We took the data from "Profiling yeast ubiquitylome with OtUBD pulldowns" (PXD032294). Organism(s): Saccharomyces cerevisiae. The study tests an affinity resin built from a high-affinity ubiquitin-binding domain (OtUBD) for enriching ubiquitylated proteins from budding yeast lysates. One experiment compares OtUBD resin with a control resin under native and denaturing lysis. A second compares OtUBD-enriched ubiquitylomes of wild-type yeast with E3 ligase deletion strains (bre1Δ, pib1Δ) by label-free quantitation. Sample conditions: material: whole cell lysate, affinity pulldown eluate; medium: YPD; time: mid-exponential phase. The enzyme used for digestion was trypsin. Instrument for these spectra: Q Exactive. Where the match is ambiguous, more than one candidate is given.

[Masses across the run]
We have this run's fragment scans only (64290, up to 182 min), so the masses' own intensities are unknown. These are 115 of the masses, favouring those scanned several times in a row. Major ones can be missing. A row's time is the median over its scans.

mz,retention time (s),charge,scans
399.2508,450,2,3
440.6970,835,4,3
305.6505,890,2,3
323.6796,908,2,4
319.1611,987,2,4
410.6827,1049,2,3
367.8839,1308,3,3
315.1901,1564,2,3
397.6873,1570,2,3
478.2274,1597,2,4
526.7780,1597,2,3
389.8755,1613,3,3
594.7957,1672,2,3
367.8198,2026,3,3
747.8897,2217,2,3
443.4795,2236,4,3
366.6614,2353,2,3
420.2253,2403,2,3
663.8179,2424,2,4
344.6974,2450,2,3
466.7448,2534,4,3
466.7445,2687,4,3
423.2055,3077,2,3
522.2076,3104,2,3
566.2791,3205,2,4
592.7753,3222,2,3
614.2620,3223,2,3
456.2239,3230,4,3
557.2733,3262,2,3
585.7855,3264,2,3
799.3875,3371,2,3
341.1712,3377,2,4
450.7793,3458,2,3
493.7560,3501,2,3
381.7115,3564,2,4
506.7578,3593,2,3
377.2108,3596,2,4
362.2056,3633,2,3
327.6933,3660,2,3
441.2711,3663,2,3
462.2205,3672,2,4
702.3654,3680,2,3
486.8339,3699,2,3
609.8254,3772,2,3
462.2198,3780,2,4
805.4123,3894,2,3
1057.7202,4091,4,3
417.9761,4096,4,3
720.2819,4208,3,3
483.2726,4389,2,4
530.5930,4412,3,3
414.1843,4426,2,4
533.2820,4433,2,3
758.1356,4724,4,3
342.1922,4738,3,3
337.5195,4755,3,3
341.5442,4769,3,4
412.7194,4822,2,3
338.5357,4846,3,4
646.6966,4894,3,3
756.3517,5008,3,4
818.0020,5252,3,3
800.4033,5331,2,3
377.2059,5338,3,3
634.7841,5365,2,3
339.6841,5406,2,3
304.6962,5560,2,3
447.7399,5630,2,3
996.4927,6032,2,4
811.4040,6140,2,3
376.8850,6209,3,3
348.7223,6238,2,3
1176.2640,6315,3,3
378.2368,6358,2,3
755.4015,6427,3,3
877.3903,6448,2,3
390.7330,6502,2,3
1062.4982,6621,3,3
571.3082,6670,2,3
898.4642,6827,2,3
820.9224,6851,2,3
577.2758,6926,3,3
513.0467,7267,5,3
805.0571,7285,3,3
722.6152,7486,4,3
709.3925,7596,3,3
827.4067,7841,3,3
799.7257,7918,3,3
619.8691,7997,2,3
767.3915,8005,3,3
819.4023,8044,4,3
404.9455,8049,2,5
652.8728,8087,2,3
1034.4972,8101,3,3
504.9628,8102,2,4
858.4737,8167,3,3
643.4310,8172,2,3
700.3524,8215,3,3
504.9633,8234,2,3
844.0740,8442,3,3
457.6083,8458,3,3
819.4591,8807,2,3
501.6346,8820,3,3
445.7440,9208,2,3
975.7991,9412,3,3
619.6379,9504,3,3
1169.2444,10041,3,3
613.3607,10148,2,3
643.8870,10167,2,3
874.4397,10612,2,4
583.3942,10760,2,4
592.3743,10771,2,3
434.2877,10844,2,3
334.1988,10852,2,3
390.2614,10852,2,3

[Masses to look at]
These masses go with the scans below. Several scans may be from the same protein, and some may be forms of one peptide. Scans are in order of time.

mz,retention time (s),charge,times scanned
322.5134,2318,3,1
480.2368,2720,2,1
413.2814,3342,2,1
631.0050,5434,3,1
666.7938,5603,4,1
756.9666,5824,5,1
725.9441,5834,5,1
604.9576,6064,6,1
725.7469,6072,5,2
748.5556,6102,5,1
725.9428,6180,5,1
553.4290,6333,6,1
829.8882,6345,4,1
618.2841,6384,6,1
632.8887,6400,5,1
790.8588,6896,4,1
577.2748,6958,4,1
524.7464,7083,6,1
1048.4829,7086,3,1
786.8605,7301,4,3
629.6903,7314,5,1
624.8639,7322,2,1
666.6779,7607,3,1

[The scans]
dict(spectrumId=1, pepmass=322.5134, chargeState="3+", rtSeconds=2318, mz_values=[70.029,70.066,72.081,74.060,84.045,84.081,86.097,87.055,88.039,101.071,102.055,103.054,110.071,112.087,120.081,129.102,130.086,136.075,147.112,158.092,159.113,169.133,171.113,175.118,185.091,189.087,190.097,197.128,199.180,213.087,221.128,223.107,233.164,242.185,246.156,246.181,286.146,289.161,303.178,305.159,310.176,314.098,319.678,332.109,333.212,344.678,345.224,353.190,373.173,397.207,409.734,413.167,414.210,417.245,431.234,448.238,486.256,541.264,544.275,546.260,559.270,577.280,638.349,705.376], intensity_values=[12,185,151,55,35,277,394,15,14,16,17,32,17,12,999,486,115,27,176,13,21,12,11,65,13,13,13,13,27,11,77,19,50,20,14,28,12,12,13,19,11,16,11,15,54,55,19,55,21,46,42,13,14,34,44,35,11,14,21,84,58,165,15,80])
What each peak is: 147.112 (y1+); 74.060 (y1++); 246.181 (y2+); 333.212 (y3+); 448.238 (y4+); 577.280 (y5+); 705.376 (y6+); 353.190 (y6++); 409.734 (y7++); 129.102 (y1-H2O+); 130.086 (y1-NH3+); 559.270 (y5-H2O+); 344.678 (y6-NH3++); 233.164 (a2+); 242.185 (internal LK); 314.098 (internal EDS-H2O); 332.109 (internal EDS); 373.173 (internal KED); 486.256 (internal LKED); 72.081 (Imm-V); 84.045 (Imm-E-H2O); 84.081 (Imm-K-NH3); 86.097 (Imm-L/I); 88.039 (Imm-D); 102.055 (Imm-E); 120.081 (Imm-F)
Candidates:
1. FLKEDSVK (99%)

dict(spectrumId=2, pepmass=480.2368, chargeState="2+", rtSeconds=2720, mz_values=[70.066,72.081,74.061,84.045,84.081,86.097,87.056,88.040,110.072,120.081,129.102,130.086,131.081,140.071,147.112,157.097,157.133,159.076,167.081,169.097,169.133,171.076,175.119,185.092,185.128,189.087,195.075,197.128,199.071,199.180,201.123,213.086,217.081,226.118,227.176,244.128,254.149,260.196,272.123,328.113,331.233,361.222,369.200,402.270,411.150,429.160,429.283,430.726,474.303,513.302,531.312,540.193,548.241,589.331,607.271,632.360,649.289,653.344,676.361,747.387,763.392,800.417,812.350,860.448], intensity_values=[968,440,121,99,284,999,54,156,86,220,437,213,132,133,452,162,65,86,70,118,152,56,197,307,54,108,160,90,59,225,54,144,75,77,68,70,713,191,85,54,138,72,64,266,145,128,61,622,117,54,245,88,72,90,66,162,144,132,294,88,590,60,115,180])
What each peak is: 147.112 (y1+); 260.196 (y2+); 331.233 (y3+); 402.270 (y4+); 531.312 (y5+); 632.360 (y6+); 747.387 (y7+); 213.086 (b2+); 328.113 (b3+); 429.160 (b4+); 129.102 (y1-H2O+); 130.086 (y1-NH3+); 513.302 (y5-H2O+); 195.075 (b2-H2O+); 411.150 (b4-H2O+); 540.193 (b5-H2O+); 84.045 (a1+); 185.092 (a2+); 272.123 (internal EAA); 74.061 (Imm-T); 84.081 (Imm-K-NH3); 86.097 (Imm-L/I); 88.040 (Imm-D)
Candidates:
1. [Gln->pyro-Glu]-QTDTEAAIK (99%)
Likely co-fragmented peptide: VPSSDIVSR [z=2] - 175.119 (y1+); 197.128 (b2+); 474.303 (y4+); 589.331 (y5+); 676.361 (y6+); 763.392 (y7+); 860.448 (y8+)

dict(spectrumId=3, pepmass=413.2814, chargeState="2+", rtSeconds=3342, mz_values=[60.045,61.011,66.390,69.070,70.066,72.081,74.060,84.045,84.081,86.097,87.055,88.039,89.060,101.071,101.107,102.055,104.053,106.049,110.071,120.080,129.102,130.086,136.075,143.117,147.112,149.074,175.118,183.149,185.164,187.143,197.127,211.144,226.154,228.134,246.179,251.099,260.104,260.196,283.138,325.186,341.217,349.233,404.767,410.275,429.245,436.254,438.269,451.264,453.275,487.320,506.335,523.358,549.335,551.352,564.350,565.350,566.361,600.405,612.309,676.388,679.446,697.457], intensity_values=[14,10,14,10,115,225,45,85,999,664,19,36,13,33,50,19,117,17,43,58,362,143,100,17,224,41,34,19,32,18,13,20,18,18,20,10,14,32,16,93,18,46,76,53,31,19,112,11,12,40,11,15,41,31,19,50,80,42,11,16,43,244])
What each peak is: 147.112 (y1+); 260.196 (y2+); 487.320 (y4+); 600.405 (y5+); 697.457 (y6+); 349.233 (y6++); 226.154 (b2+); 453.275 (b4+); 566.361 (b5+); 679.446 (b6+); 129.102 (y1-H2O+); 130.086 (y1-NH3+); 436.254 (b4-NH3+); 549.335 (b5-NH3+); 101.107 (a1+); 404.767 (precursor-NH3++); 325.186 (internal PLN); 341.217 (internal LNL); 438.269 (internal PLNL); 551.352 (internal PLNLL); 70.066 (Imm-P); 84.081 (Imm-K-NH3); 86.097 (Imm-L/I); 87.055 (Imm-N)
Candidates:
1. KPLNLLK (99%)

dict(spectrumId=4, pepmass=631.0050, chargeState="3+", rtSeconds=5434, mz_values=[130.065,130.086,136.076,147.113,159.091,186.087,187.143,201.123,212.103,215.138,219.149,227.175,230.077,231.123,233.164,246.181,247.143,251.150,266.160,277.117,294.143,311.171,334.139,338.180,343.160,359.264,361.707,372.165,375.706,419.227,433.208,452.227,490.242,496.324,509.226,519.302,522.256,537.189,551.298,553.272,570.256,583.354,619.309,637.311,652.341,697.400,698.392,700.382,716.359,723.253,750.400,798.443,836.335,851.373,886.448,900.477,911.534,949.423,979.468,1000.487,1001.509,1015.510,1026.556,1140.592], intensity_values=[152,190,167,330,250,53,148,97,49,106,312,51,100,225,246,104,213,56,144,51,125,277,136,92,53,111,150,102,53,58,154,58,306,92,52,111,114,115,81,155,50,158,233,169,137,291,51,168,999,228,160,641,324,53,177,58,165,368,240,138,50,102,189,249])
What each peak is: 147.113 (y1+); 246.181 (y2+); 359.264 (y3+); 496.324 (y4+); 583.354 (y5+); 697.400 (y6+); 798.443 (y7+); 911.534 (y8+); 1026.556 (y9+); 1140.592 (y10+); 266.160 (b2+); 637.311 (b5+); 750.400 (b6+); 375.706 (b6++); 979.468 (b8+); 490.242 (b8++); 130.086 (y1-NH3+); 619.309 (b5-H2O+); 338.180 (internal SHL); 343.160 (internal LND); 372.165 (internal GQW); 452.227 (internal NSHL); 509.226 (internal HGQW); 159.091 (Imm-W)
Candidates:
1. KHGQWLNDLTNSHLVK picked at isotope +1 (99%)

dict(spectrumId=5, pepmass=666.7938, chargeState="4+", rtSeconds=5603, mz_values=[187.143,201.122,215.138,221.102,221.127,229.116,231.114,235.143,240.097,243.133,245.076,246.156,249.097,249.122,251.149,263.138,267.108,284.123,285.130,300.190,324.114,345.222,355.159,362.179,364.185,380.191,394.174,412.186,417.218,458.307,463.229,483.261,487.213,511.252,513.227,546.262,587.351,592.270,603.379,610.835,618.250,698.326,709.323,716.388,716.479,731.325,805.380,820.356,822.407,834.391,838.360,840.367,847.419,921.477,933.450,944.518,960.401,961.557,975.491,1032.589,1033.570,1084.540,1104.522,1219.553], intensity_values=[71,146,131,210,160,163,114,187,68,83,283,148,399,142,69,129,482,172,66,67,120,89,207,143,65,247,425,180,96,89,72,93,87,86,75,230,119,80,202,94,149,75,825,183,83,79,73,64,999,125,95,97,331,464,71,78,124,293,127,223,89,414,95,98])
What each peak is: 513.227 (y4+); 731.325 (y6+); 960.401 (y8+); 840.367 (y14++); 267.108 (b2+); 380.191 (b3+); 838.360 (b8+); 245.076 (y2-H2O+); 249.097 (b2-H2O+); 362.179 (b3-H2O+); 463.229 (b4-H2O+); 592.270 (b5-H2O+); 820.356 (b8-H2O+)
Candidates:
1. EHLTEGGNM[Oxidation]AFHNHLNDFAHIED (90%)

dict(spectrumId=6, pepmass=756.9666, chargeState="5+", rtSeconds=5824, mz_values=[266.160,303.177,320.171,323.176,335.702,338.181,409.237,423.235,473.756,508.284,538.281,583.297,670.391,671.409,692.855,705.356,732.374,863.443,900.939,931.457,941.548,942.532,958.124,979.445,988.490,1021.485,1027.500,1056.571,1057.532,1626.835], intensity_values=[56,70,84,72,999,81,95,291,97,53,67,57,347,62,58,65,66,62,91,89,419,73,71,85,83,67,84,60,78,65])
What each peak is: 670.391 (y5+); 335.702 (y5++); 931.457 (y15++); 988.490 (y16++); 979.445 (y25+++); 338.181 (b3+); 732.374 (b6+); 423.235 (b7++); 473.756 (b8++); 538.281 (b9++); 320.171 (b3-H2O+); 1057.532 (b9-H2O+); 266.160 (internal HK); 508.284 (internal LHKE)
Candidates:
1. SLHKEHLTEGGNM[Oxidation]AFHNHLNDFAHIEDPLERR (90%)

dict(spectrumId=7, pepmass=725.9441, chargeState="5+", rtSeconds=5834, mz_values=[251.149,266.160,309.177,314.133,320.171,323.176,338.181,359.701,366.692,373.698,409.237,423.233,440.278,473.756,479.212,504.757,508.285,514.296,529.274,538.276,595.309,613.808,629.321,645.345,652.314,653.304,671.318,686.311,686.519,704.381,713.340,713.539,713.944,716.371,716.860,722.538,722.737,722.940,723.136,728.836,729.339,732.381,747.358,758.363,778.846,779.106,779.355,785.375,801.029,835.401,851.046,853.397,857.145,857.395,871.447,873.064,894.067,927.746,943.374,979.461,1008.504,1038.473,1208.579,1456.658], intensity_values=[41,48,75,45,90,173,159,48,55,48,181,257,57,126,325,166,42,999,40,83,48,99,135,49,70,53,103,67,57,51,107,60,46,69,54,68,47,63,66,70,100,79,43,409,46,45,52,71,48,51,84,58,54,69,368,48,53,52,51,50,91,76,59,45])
Against scan 6, this peptide measures about 155.11 Da lighter. Recurring here: that scan's b3+, b6+, b7++, b8++ and b9++. Moved by the same mass, divided by the ion's charge: scan 6's y25+++ to 927.746 (y24+++ here).
What each peak is: 514.296 (y4+); 629.321 (y5+); 758.363 (y6+); 871.447 (y7+); 1008.504 (y8+); 504.757 (y8++); 613.808 (y10++); 671.318 (y11++); 1456.658 (y12+); 728.836 (y12++); 785.375 (y13++); 979.461 (y16++); 653.304 (y16+++); 851.046 (y22+++); 894.067 (y23+++); 927.746 (y24+++); 338.181 (b3+); 595.309 (b5+); 732.381 (b6+); 366.692 (b6++); 423.233 (b7++); 473.756 (b8++); 538.276 (b9++); 652.314 (b12++); 686.311 (b18+++); 1208.579 (y10-H2O+); 320.171 (b3-H2O+); 529.274 (b9-H2O++); 704.381 (a6+); 722.538 (precursor-NH3^5); 251.149 (internal LH); 266.160 (internal HK); 508.285 (internal LHKE); 722.737 (precursor-NH3^5 13C); 722.940 (precursor-NH3^5 13C2); 723.136 (precursor-NH3^5 13C3); 729.339 (y12++ 13C)
Candidates:
1. SLHKEHLTEGGNM[Oxidation]AFHNHLN[Deamidated]DFAHIEDPLER (95%)

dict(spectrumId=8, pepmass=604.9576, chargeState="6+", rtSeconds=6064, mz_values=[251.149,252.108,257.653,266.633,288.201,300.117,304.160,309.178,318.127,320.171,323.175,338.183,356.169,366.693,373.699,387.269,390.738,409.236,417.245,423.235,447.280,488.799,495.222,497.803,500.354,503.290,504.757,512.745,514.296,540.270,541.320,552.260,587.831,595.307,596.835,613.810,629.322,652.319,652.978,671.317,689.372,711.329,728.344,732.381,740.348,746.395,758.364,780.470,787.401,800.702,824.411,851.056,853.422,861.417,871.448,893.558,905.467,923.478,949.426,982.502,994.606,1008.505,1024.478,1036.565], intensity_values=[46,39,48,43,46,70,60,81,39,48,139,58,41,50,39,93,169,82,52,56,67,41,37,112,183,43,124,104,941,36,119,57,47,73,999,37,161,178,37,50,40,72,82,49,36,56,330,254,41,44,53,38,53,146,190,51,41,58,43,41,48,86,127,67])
Against scan 7, the neutral mass is about 0.98 Da lighter. Recurring here: that scan's y4+, y5+, y6+, y7+, y8+, y8++, y10++ and y11++. Shifted by that mass, divided by the ion's charge: scan 7's y12++ to 728.344, y16+++ to 652.978.
What each peak is: 304.160 (y2+); 417.245 (y3+); 514.296 (y4+); 257.653 (y4++); 629.322 (y5+); 758.364 (y6+); 871.448 (y7+); 1008.505 (y8+); 504.757 (y8++); 540.270 (y9++); 613.810 (y10++); 671.317 (y11++); 728.344 (y12++); 853.422 (y14++); 652.978 (y16+++); 338.183 (b3+); 732.381 (b6+); 366.693 (b6++); 423.235 (b7++); 595.307 (b11++); 652.319 (b12++); 740.348 (y6-H2O+); 320.171 (b3-H2O+); 251.149 (internal LH); 252.108 (internal HN); 356.169 (internal AFH)
Candidates:
1. SLHKEHLTEGGNM[Oxidation]AFHNHLNDFAHIEDPLER (99%)

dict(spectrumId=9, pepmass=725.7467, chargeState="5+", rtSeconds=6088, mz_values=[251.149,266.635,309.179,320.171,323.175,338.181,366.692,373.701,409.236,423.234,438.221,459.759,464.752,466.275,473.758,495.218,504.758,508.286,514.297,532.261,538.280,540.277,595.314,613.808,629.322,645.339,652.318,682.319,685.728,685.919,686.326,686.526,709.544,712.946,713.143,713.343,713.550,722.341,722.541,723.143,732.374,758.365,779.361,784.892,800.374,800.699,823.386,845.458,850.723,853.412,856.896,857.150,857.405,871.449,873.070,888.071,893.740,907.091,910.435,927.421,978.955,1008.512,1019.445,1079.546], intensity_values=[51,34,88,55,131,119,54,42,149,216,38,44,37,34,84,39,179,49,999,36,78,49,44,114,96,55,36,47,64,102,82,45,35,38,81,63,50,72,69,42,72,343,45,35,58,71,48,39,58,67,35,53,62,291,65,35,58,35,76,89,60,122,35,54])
Same neutral mass as scan 8, in a different charge state and at about the same time. The peaks in common include scan 8's y5+, y6+, y7+, y8+, y8++, y9++, y10++ and y14++.
What each peak is: 514.297 (y4+); 629.322 (y5+); 758.365 (y6+); 871.449 (y7+); 1008.512 (y8+); 504.758 (y8++); 1079.546 (y9+); 540.277 (y9++); 613.808 (y10++); 784.892 (y13++); 853.412 (y14++); 910.435 (y15++); 978.955 (y16++); 850.723 (y22+++); 893.740 (y23+++); 927.421 (y24+++); 338.181 (b3+); 466.275 (b4+); 595.314 (b5+); 732.374 (b6+); 366.692 (b6++); 845.458 (b7+); 423.234 (b7++); 473.758 (b8++); 538.280 (b9++); 652.318 (b12++); 686.326 (b18+++); 800.374 (b21+++); 873.070 (b23+++); 320.171 (b3-H2O+); 464.752 (b8-H2O++); 712.946 (precursor-CH4SO^5); 722.341 (precursor-NH3^5); 251.149 (internal LH); 495.218 (internal HIED); 508.286 (internal LHKE); 532.261 (internal HKEH); 713.143 (precursor-CH4SO^5 13C); 713.343 (precursor-CH4SO^5 13C2); 713.550 (precursor-CH4SO^5 13C3); 722.541 (precursor-NH3^5 13C)
Candidates:
1. SLHKEHLTEGGNM[Oxidation]AFHNHLNDFAHIEDPLER (99%)

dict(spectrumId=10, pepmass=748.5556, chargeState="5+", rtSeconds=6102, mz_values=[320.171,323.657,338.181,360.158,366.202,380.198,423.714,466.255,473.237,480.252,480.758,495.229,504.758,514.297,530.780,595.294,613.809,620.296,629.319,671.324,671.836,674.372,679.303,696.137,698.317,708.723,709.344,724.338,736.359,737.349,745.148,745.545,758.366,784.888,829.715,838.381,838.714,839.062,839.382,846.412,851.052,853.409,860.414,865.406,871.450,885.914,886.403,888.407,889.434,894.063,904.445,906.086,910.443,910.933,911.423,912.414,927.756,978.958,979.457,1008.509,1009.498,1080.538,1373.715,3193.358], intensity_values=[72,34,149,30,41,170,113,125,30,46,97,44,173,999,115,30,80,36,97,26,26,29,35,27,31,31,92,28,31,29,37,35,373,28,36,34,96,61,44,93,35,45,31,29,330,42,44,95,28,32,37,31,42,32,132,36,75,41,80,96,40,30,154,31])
Relative to scan 8, the neutral mass is about 114.04 Da heavier. Shared peaks include scan 8's y5+, y6+, y7+, y8+, y8++, y10++, y11++ and y14++. Moved by the same mass, divided by the ion's charge: that scan's b6+ to 846.412, b6++ to 423.714, b7++ to 480.252, b12++ to 709.344.
What each peak is: 514.297 (y4+); 629.319 (y5+); 758.366 (y6+); 871.450 (y7+); 1008.509 (y8+); 504.758 (y8++); 613.809 (y10++); 671.324 (y11++); 784.888 (y13++); 853.409 (y14++); 910.443 (y15++); 978.958 (y16++); 338.181 (b3+); 846.412 (b6+); 423.714 (b6++); 480.252 (b7++); 530.780 (b8++); 595.294 (b9++); 709.344 (b12++); 473.237 (b12+++); 724.338 (b18+++); 838.381 (b21+++); 320.171 (b3-H2O+); 745.148 (precursor-NH3^5); 838.714 (b21+++ 13C); 979.457 (y16++ 13C)
Candidates:
1. SLHK[GG]EHLTEGGNM[Oxidation]AFHNHLNDFAHIEDPLER (85%)

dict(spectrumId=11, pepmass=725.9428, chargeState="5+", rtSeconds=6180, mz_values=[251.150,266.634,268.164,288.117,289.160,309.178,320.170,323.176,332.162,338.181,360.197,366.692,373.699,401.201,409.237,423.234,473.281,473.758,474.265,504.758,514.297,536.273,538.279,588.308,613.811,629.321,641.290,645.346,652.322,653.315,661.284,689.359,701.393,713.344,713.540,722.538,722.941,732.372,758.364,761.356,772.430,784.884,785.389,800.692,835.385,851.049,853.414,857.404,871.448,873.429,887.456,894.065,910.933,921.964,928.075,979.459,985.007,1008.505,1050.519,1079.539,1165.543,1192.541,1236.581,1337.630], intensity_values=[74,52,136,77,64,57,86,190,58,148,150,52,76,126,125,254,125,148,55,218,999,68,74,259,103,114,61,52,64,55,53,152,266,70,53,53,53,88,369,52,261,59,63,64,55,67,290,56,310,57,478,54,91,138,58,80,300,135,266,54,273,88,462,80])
The same precursor as scan 7, but 6 min later. A modification may sit on another residue here, which would move the fragments between the two sites. Recurring here: that scan's y7+, y8+, y8++, y10++, y16++, y16+++, y22+++ and y23+++.
What each peak is: 514.297 (y4+); 629.321 (y5+); 758.364 (y6+); 871.448 (y7+); 1008.505 (y8+); 504.758 (y8++); 1079.539 (y9+); 613.811 (y10++); 784.884 (y13++); 853.414 (y14++); 910.933 (y15++); 979.459 (y16++); 653.315 (y16+++); 851.049 (y22+++); 894.065 (y23+++); 338.181 (b3+); 732.372 (b6+); 366.692 (b6++); 423.234 (b7++); 473.758 (b8++); 538.279 (b9++); 652.322 (b12++); 761.356 (b14++); 800.692 (b21+++); 320.170 (b3-H2O+); 289.160 (b5-H2O++); 722.538 (precursor-NH3^5); 251.150 (internal LH); 288.117 (internal TEG); 401.201 (internal LTEG); 785.389 (y13++ 13C)
Candidates:
1. SLHKEHLTEGGNM[Oxidation]AFHN[Deamidated]HLNDFAHIEDPLER (90%)

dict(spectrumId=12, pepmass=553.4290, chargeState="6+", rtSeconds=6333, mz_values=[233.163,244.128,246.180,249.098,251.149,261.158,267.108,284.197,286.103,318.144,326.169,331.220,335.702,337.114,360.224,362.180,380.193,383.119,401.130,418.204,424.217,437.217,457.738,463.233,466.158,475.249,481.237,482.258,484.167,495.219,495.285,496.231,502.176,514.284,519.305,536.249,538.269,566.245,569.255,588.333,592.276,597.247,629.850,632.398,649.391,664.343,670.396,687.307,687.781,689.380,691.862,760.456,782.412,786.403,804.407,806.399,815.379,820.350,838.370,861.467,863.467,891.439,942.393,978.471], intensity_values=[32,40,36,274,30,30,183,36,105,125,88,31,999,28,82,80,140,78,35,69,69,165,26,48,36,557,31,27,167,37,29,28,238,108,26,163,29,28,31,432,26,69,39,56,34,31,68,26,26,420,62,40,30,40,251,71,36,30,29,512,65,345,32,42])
Against scan 6, the neutral mass is about 465.27 Da lighter. Recurring here: scan 6's y5+ and y5++. Moved by the same mass: scan 6's b6+ to 267.108 (b2+ here).
What each peak is: 331.220 (y2+); 670.396 (y5+); 335.702 (y5++); 457.738 (y7++); 514.284 (y8++); 691.862 (y11++); 806.399 (y13++); 267.108 (b2+); 380.193 (b3+); 481.237 (b4+); 838.370 (b8+); 249.098 (b2-H2O+); 362.180 (b3-H2O+); 463.233 (b4-H2O+); 592.276 (b5-H2O+); 820.350 (b8-H2O+); 326.169 (internal DPL); 495.219 (internal HIED)
Candidates:
1. EHLTEGGNM[Oxidation]AFHNHLNDFAHIEDPLERR (90%)

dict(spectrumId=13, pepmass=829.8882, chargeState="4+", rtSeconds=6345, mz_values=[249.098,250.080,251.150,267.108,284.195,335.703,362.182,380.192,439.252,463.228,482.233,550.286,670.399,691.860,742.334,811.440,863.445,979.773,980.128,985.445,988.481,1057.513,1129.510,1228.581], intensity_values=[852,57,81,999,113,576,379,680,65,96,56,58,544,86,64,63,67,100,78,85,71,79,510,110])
What each peak is: 670.399 (y5+); 335.703 (y5++); 691.860 (y11++); 988.481 (y16++); 267.108 (b2+); 380.192 (b3+); 249.098 (b2-H2O+); 362.182 (b3-H2O+); 463.228 (b4-H2O+); 251.150 (internal HL)
Candidates:
1. EHLTEGGNM[Oxidation]AFHNHLNDFAHIEDPLERR picked at isotope +1 (40%)
2. EHLTEGGNM[Oxidation]AFHN[Deamidated]HLNDFAHIEDPLERR (5%)
3. EHLTEGGNM[Oxidation]AFHNHLN[Deamidated]DFAHIEDPLERR (5%)
The extra dalton could be deamidation or an isotope peak.

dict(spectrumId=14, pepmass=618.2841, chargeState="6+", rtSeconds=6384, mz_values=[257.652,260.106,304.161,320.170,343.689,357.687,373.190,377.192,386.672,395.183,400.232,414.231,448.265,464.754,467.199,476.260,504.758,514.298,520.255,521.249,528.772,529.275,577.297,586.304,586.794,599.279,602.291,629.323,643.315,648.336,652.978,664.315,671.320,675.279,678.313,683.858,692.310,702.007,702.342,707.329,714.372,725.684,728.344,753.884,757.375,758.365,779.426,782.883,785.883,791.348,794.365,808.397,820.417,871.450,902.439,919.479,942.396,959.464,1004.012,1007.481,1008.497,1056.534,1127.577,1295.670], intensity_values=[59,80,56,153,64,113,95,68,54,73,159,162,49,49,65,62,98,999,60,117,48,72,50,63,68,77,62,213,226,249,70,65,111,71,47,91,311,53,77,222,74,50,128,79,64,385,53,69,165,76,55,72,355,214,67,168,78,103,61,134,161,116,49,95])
Against scan 8, the neutral mass is about 79.96 Da heavier. Recurring here: scan 8's y5+, y6+, y7+, y8+, y8++, y11++, y12++ and y16+++. Moved by the same mass, divided by the ion's charge: that scan's b12++ to 692.310.
What each peak is: 304.161 (y2+); 514.298 (y4+); 257.652 (y4++); 629.323 (y5+); 758.365 (y6+); 871.450 (y7+); 1008.497 (y8+); 504.758 (y8++); 671.320 (y11++); 728.344 (y12++); 652.978 (y16+++); 702.007 (y17+++); 725.684 (y18+++); 675.279 (b5+); 692.310 (b12++); 320.170 (b3-H3PO4+); 448.265 (b4-H3PO4+); 714.372 (b6-H3PO4+); 357.687 (b6-H3PO4++); 414.231 (b7-H3PO4++); 464.754 (b8-H3PO4++); 529.275 (b9-H3PO4++); 643.315 (b12-H3PO4++); 702.342 (y17+++ 13C)
Candidates:
1. S[Phospho]LHKEHLTEGGNM[Oxidation]AFHNHLNDFAHIEDPLER (80%)

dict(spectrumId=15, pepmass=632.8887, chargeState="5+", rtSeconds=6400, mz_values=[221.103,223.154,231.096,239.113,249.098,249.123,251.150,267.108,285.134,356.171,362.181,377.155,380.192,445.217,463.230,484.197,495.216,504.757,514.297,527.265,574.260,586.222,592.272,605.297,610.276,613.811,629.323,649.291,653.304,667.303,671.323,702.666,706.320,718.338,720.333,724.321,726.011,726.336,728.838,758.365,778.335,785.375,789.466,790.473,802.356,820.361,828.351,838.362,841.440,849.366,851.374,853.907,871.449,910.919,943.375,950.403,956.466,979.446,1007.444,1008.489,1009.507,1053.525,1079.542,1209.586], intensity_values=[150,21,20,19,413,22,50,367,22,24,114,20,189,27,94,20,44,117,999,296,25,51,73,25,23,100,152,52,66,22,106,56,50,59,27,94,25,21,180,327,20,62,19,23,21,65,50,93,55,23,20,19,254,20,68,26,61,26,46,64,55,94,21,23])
Compared with scan 11, this peptide measures about 465.27 Da lighter. Shared peaks include that scan's y6+, y7+, y8++, y9+, y10++, y15++, y16++ and y16+++. Shifted by that mass: that scan's b6+ to 267.108 (b2+ here).
What each peak is: 514.297 (y4+); 629.323 (y5+); 758.365 (y6+); 871.449 (y7+); 504.757 (y8++); 1079.542 (y9+); 613.811 (y10++); 671.323 (y11++); 728.838 (y12++); 785.375 (y13++); 853.907 (y14++); 910.919 (y15++); 979.446 (y16++); 653.304 (y16+++); 726.011 (y18+++); 267.108 (b2+); 380.192 (b3+); 610.276 (b5+); 667.303 (b6+); 724.321 (b7+); 838.362 (b8+); 1209.586 (y10-NH3+); 605.297 (y10-NH3++); 249.098 (b2-H2O+); 362.181 (b3-H2O+); 463.230 (b4-H2O+); 592.272 (b5-H2O+); 649.291 (b6-H2O+); 706.320 (b7-H2O+); 820.361 (b8-H2O+); 484.197 (b9-H2O++); 239.113 (a2+); 223.154 (internal HL-CO); 231.096 (internal TE); 251.150 (internal HL); 285.134 (internal FH); 356.171 (internal AFH); 495.216 (internal HIED)
Candidates:
1. EHLTEGGNM[Oxidation]AFHNHLN[Deamidated]DFAHIEDPLER (95%)

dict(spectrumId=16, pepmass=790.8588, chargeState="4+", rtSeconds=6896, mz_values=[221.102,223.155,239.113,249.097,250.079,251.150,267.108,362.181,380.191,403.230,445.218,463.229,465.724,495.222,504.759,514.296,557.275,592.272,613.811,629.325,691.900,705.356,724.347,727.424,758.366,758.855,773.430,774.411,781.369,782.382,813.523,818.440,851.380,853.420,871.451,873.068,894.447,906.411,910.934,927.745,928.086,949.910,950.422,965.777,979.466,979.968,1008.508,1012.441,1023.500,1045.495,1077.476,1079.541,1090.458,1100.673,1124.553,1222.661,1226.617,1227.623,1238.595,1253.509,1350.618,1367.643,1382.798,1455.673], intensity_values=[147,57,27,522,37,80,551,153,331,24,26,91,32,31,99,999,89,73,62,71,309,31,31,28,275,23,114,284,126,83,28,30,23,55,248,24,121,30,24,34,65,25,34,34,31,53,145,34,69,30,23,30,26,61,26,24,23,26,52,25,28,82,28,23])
Same neutral mass as scan 15, in a different charge state, but 8 min later. A modification may sit on another residue here, which would move the fragments between the two sites. Recurring here: scan 15's y5+, y6+, y7+, y8++, y9+, y10++, y15++ and y16++.
What each peak is: 514.296 (y4+); 629.325 (y5+); 758.366 (y6+); 871.451 (y7+); 1008.508 (y8+); 504.759 (y8++); 1079.541 (y9+); 1226.617 (y10+); 613.811 (y10++); 1455.673 (y12+); 853.420 (y14++); 910.934 (y15++); 979.466 (y16++); 927.745 (y24+++); 267.108 (b2+); 380.191 (b3+); 249.097 (b2-H2O+); 362.181 (b3-H2O+); 463.229 (b4-H2O+); 592.272 (b5-H2O+); 239.113 (a2+); 223.155 (internal HL-CO); 251.150 (internal HL); 495.222 (internal HIED); 928.086 (y24+++ 13C); 979.968 (y16++ 13C); 1227.623 (y10+ 13C)
Candidates:
1. EHLTEGGNM[Oxidation]AFHN[Deamidated]HLNDFAHIEDPLER (90%)

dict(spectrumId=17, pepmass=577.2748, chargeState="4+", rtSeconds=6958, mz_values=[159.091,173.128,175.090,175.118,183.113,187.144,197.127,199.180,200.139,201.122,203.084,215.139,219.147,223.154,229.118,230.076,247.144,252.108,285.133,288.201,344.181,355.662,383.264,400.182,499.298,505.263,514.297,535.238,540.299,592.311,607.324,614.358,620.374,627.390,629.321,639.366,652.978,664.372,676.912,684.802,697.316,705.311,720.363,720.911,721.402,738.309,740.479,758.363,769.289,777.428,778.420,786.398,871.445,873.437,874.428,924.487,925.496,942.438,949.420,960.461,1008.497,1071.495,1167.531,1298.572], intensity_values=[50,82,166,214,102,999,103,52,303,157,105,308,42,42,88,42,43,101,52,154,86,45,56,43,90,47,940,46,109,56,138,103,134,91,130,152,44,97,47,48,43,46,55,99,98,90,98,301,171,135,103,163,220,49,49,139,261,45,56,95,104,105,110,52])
Relative to scan 9, this peptide measures about 1318.63 Da lighter. Shared peaks include that scan's y4+, y5+, y6+, y7+ and y8+.
What each peak is: 175.118 (y1+); 514.297 (y4+); 629.321 (y5+); 758.363 (y6+); 871.445 (y7+); 1008.497 (y8+); 652.978 (y16+++); 203.084 (b2+); 738.309 (b6+); 1298.572 (b11+); 175.090 (a2+)
Candidates:
1. MAFHNHLNDFAHIEDPLER (99%)

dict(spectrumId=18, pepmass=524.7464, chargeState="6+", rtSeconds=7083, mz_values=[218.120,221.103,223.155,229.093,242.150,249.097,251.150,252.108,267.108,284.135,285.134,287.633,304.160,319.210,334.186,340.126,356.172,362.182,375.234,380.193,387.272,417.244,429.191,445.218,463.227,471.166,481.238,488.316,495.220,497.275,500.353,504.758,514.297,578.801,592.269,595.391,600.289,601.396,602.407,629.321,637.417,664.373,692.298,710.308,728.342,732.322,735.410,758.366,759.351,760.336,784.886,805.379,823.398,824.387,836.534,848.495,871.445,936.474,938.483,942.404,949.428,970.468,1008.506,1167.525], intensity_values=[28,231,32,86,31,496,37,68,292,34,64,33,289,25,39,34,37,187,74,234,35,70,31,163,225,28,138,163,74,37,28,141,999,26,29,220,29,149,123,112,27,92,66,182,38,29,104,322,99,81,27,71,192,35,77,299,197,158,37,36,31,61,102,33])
Relative to scan 17, the neutral mass is about 837.36 Da heavier. Recurring here: scan 17's y4+, y5+, y6+, y7+ and y8+.
What each peak is: 304.160 (y2+); 417.244 (y3+); 514.297 (y4+); 629.321 (y5+); 758.366 (y6+); 871.445 (y7+); 1008.506 (y8+); 504.758 (y8++); 728.342 (y12++); 784.886 (y13++); 267.108 (b2+); 380.193 (b3+); 481.238 (b4+); 497.275 (y4-NH3+); 249.097 (b2-H2O+); 362.182 (b3-H2O+); 463.227 (b4-H2O+); 592.269 (b5-H2O+); 223.155 (internal HL-CO); 229.093 (internal GGN); 251.150 (internal HL); 252.108 (internal HN); 285.134 (internal FH); 356.172 (internal AFH); 495.220 (internal HIED)
Candidates:
1. EHLTEGGNMAFHNHLNDFAHIEDPLER (90%)

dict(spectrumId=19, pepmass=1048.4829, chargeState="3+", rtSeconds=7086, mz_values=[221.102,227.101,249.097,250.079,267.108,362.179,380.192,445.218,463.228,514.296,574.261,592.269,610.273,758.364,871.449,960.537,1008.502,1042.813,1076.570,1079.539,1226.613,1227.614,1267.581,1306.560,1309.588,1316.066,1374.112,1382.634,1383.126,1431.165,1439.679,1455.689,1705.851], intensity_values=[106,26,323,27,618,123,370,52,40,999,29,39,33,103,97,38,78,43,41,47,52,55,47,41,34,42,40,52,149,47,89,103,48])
The same neutral mass as scan 18, at another charge and at about the same time. The peaks in common include that scan's b2+, b3+, y4+, y6+, y7+ and y8+.
What each peak is: 514.296 (y4+); 758.364 (y6+); 871.449 (y7+); 1008.502 (y8+); 1079.539 (y9+); 1226.613 (y10+); 1455.689 (y12+); 1267.581 (y22++); 1382.634 (y24++); 267.108 (b2+); 380.192 (b3+); 610.273 (b5+); 1374.112 (y24-NH3++); 249.097 (b2-H2O+); 362.179 (b3-H2O+); 463.228 (b4-H2O+); 592.269 (b5-H2O+); 1306.560 (b12-H2O+); 1042.813 (precursor-NH3+++); 1227.614 (y10+ 13C); 1383.126 (y24++ 13C)
Candidates:
1. EHLTEGGNMAFHNHLNDFAHIEDPLER (90%)

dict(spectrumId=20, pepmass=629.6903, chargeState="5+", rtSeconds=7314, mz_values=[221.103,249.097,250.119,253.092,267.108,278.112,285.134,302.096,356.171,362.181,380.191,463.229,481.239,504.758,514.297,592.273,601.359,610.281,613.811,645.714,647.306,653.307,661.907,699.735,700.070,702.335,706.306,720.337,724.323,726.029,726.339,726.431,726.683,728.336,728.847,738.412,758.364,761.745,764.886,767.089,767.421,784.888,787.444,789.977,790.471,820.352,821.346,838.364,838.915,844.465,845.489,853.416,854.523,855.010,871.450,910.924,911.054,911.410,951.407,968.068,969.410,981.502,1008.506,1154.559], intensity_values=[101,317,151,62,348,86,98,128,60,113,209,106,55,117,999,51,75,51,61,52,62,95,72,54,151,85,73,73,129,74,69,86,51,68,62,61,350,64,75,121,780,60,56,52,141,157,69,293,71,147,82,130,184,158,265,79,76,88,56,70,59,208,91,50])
Against scan 18, the neutral mass is about 0.98 Da heavier. The peaks in common include scan 18's b3+, b4+, y4+, y6+, y7+, y8+, y8++ and y13++.
What each peak is: 514.297 (y4+); 758.364 (y6+); 871.450 (y7+); 1008.506 (y8+); 504.758 (y8++); 613.811 (y10++); 784.888 (y13++); 853.416 (y14++); 910.924 (y15++); 653.307 (y16+++); 702.335 (y17+++); 267.108 (b2+); 380.191 (b3+); 481.239 (b4+); 610.281 (b5+); 724.323 (b7+); 838.364 (b8+); 969.410 (b9+); 249.097 (b2-H2O+); 362.181 (b3-H2O+); 463.229 (b4-H2O+); 592.273 (b5-H2O+); 706.306 (b7-H2O+); 820.352 (b8-H2O+); 821.346 (b8-NH3+); 253.092 (internal HN[Deamidated]); 285.134 (internal FH); 356.171 (internal AFH)
Candidates:
1. EHLTEGGNMAFHN[Deamidated]HLNDFAHIEDPLER (95%)

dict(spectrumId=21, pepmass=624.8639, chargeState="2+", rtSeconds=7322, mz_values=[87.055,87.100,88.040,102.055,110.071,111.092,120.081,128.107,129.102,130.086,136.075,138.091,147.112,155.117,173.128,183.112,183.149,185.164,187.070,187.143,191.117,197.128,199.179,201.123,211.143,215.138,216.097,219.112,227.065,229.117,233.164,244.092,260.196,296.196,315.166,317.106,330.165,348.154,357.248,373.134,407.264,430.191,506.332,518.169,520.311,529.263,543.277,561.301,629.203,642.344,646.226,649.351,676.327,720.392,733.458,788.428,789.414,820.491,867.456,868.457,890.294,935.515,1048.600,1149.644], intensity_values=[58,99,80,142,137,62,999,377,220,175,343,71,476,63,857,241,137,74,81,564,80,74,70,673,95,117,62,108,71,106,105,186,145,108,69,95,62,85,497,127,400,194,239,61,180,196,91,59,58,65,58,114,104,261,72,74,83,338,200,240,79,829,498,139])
What each peak is: 147.112 (y1+); 260.196 (y2+); 407.264 (y3+); 506.332 (y4+); 733.458 (y6+); 820.491 (y7+); 935.515 (y8+); 1048.600 (y9+); 1149.644 (y10+); 201.123 (b2+); 129.102 (y1-H2O+); 130.086 (y1-NH3+); 183.112 (b2-H2O+); 296.196 (b3-H2O+); 173.128 (a2+); 187.143 (internal TI-CO); 197.128 (internal TI-H2O); 215.138 (internal TI); 229.117 (internal ID); 315.166 (internal SNI); 317.106 (internal DSN); 330.165 (internal TID); 430.191 (internal IDSN); 87.055 (Imm-N); 88.040 (Imm-D); 120.081 (Imm-F)
Candidates:
1. VTIDSNIVFIK (99%)
Likely co-fragmented peptide: NEESGEEDIFAEYPIK [z=3] - 244.092 (b2+); 357.248 (y3+); 373.134 (b3+); 520.311 (y4+); 646.226 (b6+); 649.351 (y5+); 720.392 (y6+); 867.456 (y7+); 890.294 (b8+)

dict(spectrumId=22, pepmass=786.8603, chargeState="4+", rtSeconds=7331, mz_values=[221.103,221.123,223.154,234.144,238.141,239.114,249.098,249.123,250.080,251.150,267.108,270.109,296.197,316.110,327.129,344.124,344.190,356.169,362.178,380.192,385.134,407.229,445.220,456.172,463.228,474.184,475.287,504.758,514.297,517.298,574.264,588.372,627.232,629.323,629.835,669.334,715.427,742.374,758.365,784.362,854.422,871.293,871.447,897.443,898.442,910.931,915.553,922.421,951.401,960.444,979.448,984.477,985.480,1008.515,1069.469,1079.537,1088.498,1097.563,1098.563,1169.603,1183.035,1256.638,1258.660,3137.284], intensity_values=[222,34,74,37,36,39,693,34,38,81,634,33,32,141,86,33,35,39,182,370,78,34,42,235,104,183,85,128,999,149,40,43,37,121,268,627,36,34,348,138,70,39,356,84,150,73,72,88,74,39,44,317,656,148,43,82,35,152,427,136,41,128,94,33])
The same neutral mass as scan 20, in a different charge state and at about the same time. Shared peaks include scan 20's b2+, b3+, y4+, y6+, y7+, y8+, y8++ and y15++.
What each peak is: 514.297 (y4+); 629.323 (y5+); 758.365 (y6+); 871.447 (y7+); 1008.515 (y8+); 504.758 (y8++); 1079.537 (y9+); 910.931 (y15++); 979.448 (y16++); 1088.498 (y18++); 922.421 (y24+++); 267.108 (b2+); 380.192 (b3+); 854.422 (y7-NH3+); 249.098 (b2-H2O+); 362.178 (b3-H2O+); 463.228 (b4-H2O+); 951.401 (b9-H2O+); 239.114 (a2+); 223.154 (internal HL-CO); 251.150 (internal HL); 356.169 (internal AFH)
Candidates:
1. EHLTEGGNMAFHN[Deamidated]HLNDFAHIEDPLER (55%)
2. EHLTEGGNMAFHNHLN[Deamidated]DFAHIEDPLER (30%)
The fragments leave the site open.

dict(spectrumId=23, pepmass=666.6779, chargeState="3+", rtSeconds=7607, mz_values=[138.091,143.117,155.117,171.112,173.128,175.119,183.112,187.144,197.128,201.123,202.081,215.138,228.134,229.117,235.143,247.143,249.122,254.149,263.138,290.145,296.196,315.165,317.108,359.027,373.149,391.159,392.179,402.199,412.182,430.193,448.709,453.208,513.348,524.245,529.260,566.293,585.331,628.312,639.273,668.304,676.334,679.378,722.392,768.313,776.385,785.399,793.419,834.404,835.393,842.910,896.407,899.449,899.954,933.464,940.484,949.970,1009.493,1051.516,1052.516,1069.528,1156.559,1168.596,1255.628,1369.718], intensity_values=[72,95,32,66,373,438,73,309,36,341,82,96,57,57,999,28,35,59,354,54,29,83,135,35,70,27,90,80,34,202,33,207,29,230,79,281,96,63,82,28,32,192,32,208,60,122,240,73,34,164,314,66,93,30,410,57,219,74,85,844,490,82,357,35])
Relative to scan 21, this peptide measures about 749.30 Da heavier. Shared peaks include that scan's b2+. Shifted by that mass: that scan's y1+ to 896.407 (y7+ here), y2+ to 1009.493 (y8+ here), y3+ to 1156.559 (y9+ here), y4+ to 1255.628 (y10+ here).
What each peak is: 175.119 (y1+); 290.145 (y2+); 524.245 (y4+); 639.273 (y5+); 768.313 (y6+); 896.407 (y7+); 448.709 (y7++); 1009.493 (y8+); 1156.559 (y9+); 1255.628 (y10+); 628.312 (y10++); 785.399 (y13++); 842.910 (y14++); 899.449 (y15++); 949.970 (y16++); 201.123 (b2+); 776.385 (y13-H2O++); 834.404 (y14-NH3++); 183.112 (b2-H2O+); 296.196 (b3-H2O+); 173.128 (a2+); 315.165 (internal SNI); 317.108 (internal DSN); 430.193 (internal IDSN); 899.954 (y15++ 13C)
Candidates:
1. VTIDSNIVFIKEDSFDR (99%)

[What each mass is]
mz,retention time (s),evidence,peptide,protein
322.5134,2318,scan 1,FLKEDSVK,VTC2
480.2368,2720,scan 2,[Gln->pyro-Glu]-QTDTEAAIK,VTC2
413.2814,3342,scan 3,KPLNLLK,VTC2
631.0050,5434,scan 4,KHGQWLNDLTNSHLVK picked at isotope +1,VTC2
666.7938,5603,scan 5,EHLTEGGNM[Oxidation]AFHNHLNDFAHIED,PHO84
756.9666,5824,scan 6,SLHKEHLTEGGNM[Oxidation]AFHNHLNDFAHIEDPLERR,PHO84
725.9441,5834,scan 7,SLHKEHLTEGGNM[Oxidation]AFHNHLN[Deamidated]DFAHIEDPLER,PHO84
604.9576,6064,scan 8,SLHKEHLTEGGNM[Oxidation]AFHNHLNDFAHIEDPLER,PHO84
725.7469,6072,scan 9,SLHKEHLTEGGNM[Oxidation]AFHNHLNDFAHIEDPLER,PHO84
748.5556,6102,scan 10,SLHK[GG]EHLTEGGNM[Oxidation]AFHNHLNDFAHIEDPLER,PHO84
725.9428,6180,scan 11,SLHKEHLTEGGNM[Oxidation]AFHN[Deamidated]HLNDFAHIEDPLER,PHO84
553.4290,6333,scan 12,EHLTEGGNM[Oxidation]AFHNHLNDFAHIEDPLERR,PHO84
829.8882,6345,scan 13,EHLTEGGNM[Oxidation]AFHNHLNDFAHIEDPLERR picked at isotope +1 (only a guess),"PHO84, if the peptide is right"
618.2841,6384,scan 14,S[Phospho]LHKEHLTEGGNM[Oxidation]AFHNHLNDFAHIEDPLER (uncertain),"PHO84, if the peptide is right"
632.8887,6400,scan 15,EHLTEGGNM[Oxidation]AFHNHLN[Deamidated]DFAHIEDPLER,PHO84
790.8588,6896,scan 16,EHLTEGGNM[Oxidation]AFHN[Deamidated]HLNDFAHIEDPLER,PHO84
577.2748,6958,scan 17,MAFHNHLNDFAHIEDPLER,PHO84
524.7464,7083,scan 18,EHLTEGGNMAFHNHLNDFAHIEDPLER,PHO84
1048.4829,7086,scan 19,EHLTEGGNMAFHNHLNDFAHIEDPLER,PHO84
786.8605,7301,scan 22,EHLTEGGNMAFHN[Deamidated]HLNDFAHIEDPLER (site uncertain),PHO84
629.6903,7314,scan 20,EHLTEGGNMAFHN[Deamidated]HLNDFAHIEDPLER,PHO84
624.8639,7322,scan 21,VTIDSNIVFIK,VTC2
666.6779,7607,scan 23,VTIDSNIVFIKEDSFDR,VTC2

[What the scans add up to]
- Scans 1, 2, 3, 4, 21 and 23: 6 peptides of Vacuolar transporter chaperone complex subunit 2 (VTC2, P43585). These scans cover residues 28-35, 85-93, 419-435, 500-515 and 670-676 of its 828 residues.
- Scans 5, 6, 7, 8, 9, 10, 11, 12, 15, 16, 17, 18, 19, 20 and 22: 6 peptides of Inorganic phosphate transporter PHO84 (PHO84, P25297). These scans cover residues 15-46 of its 587 residues. Scans 13 and 14 may belong here too.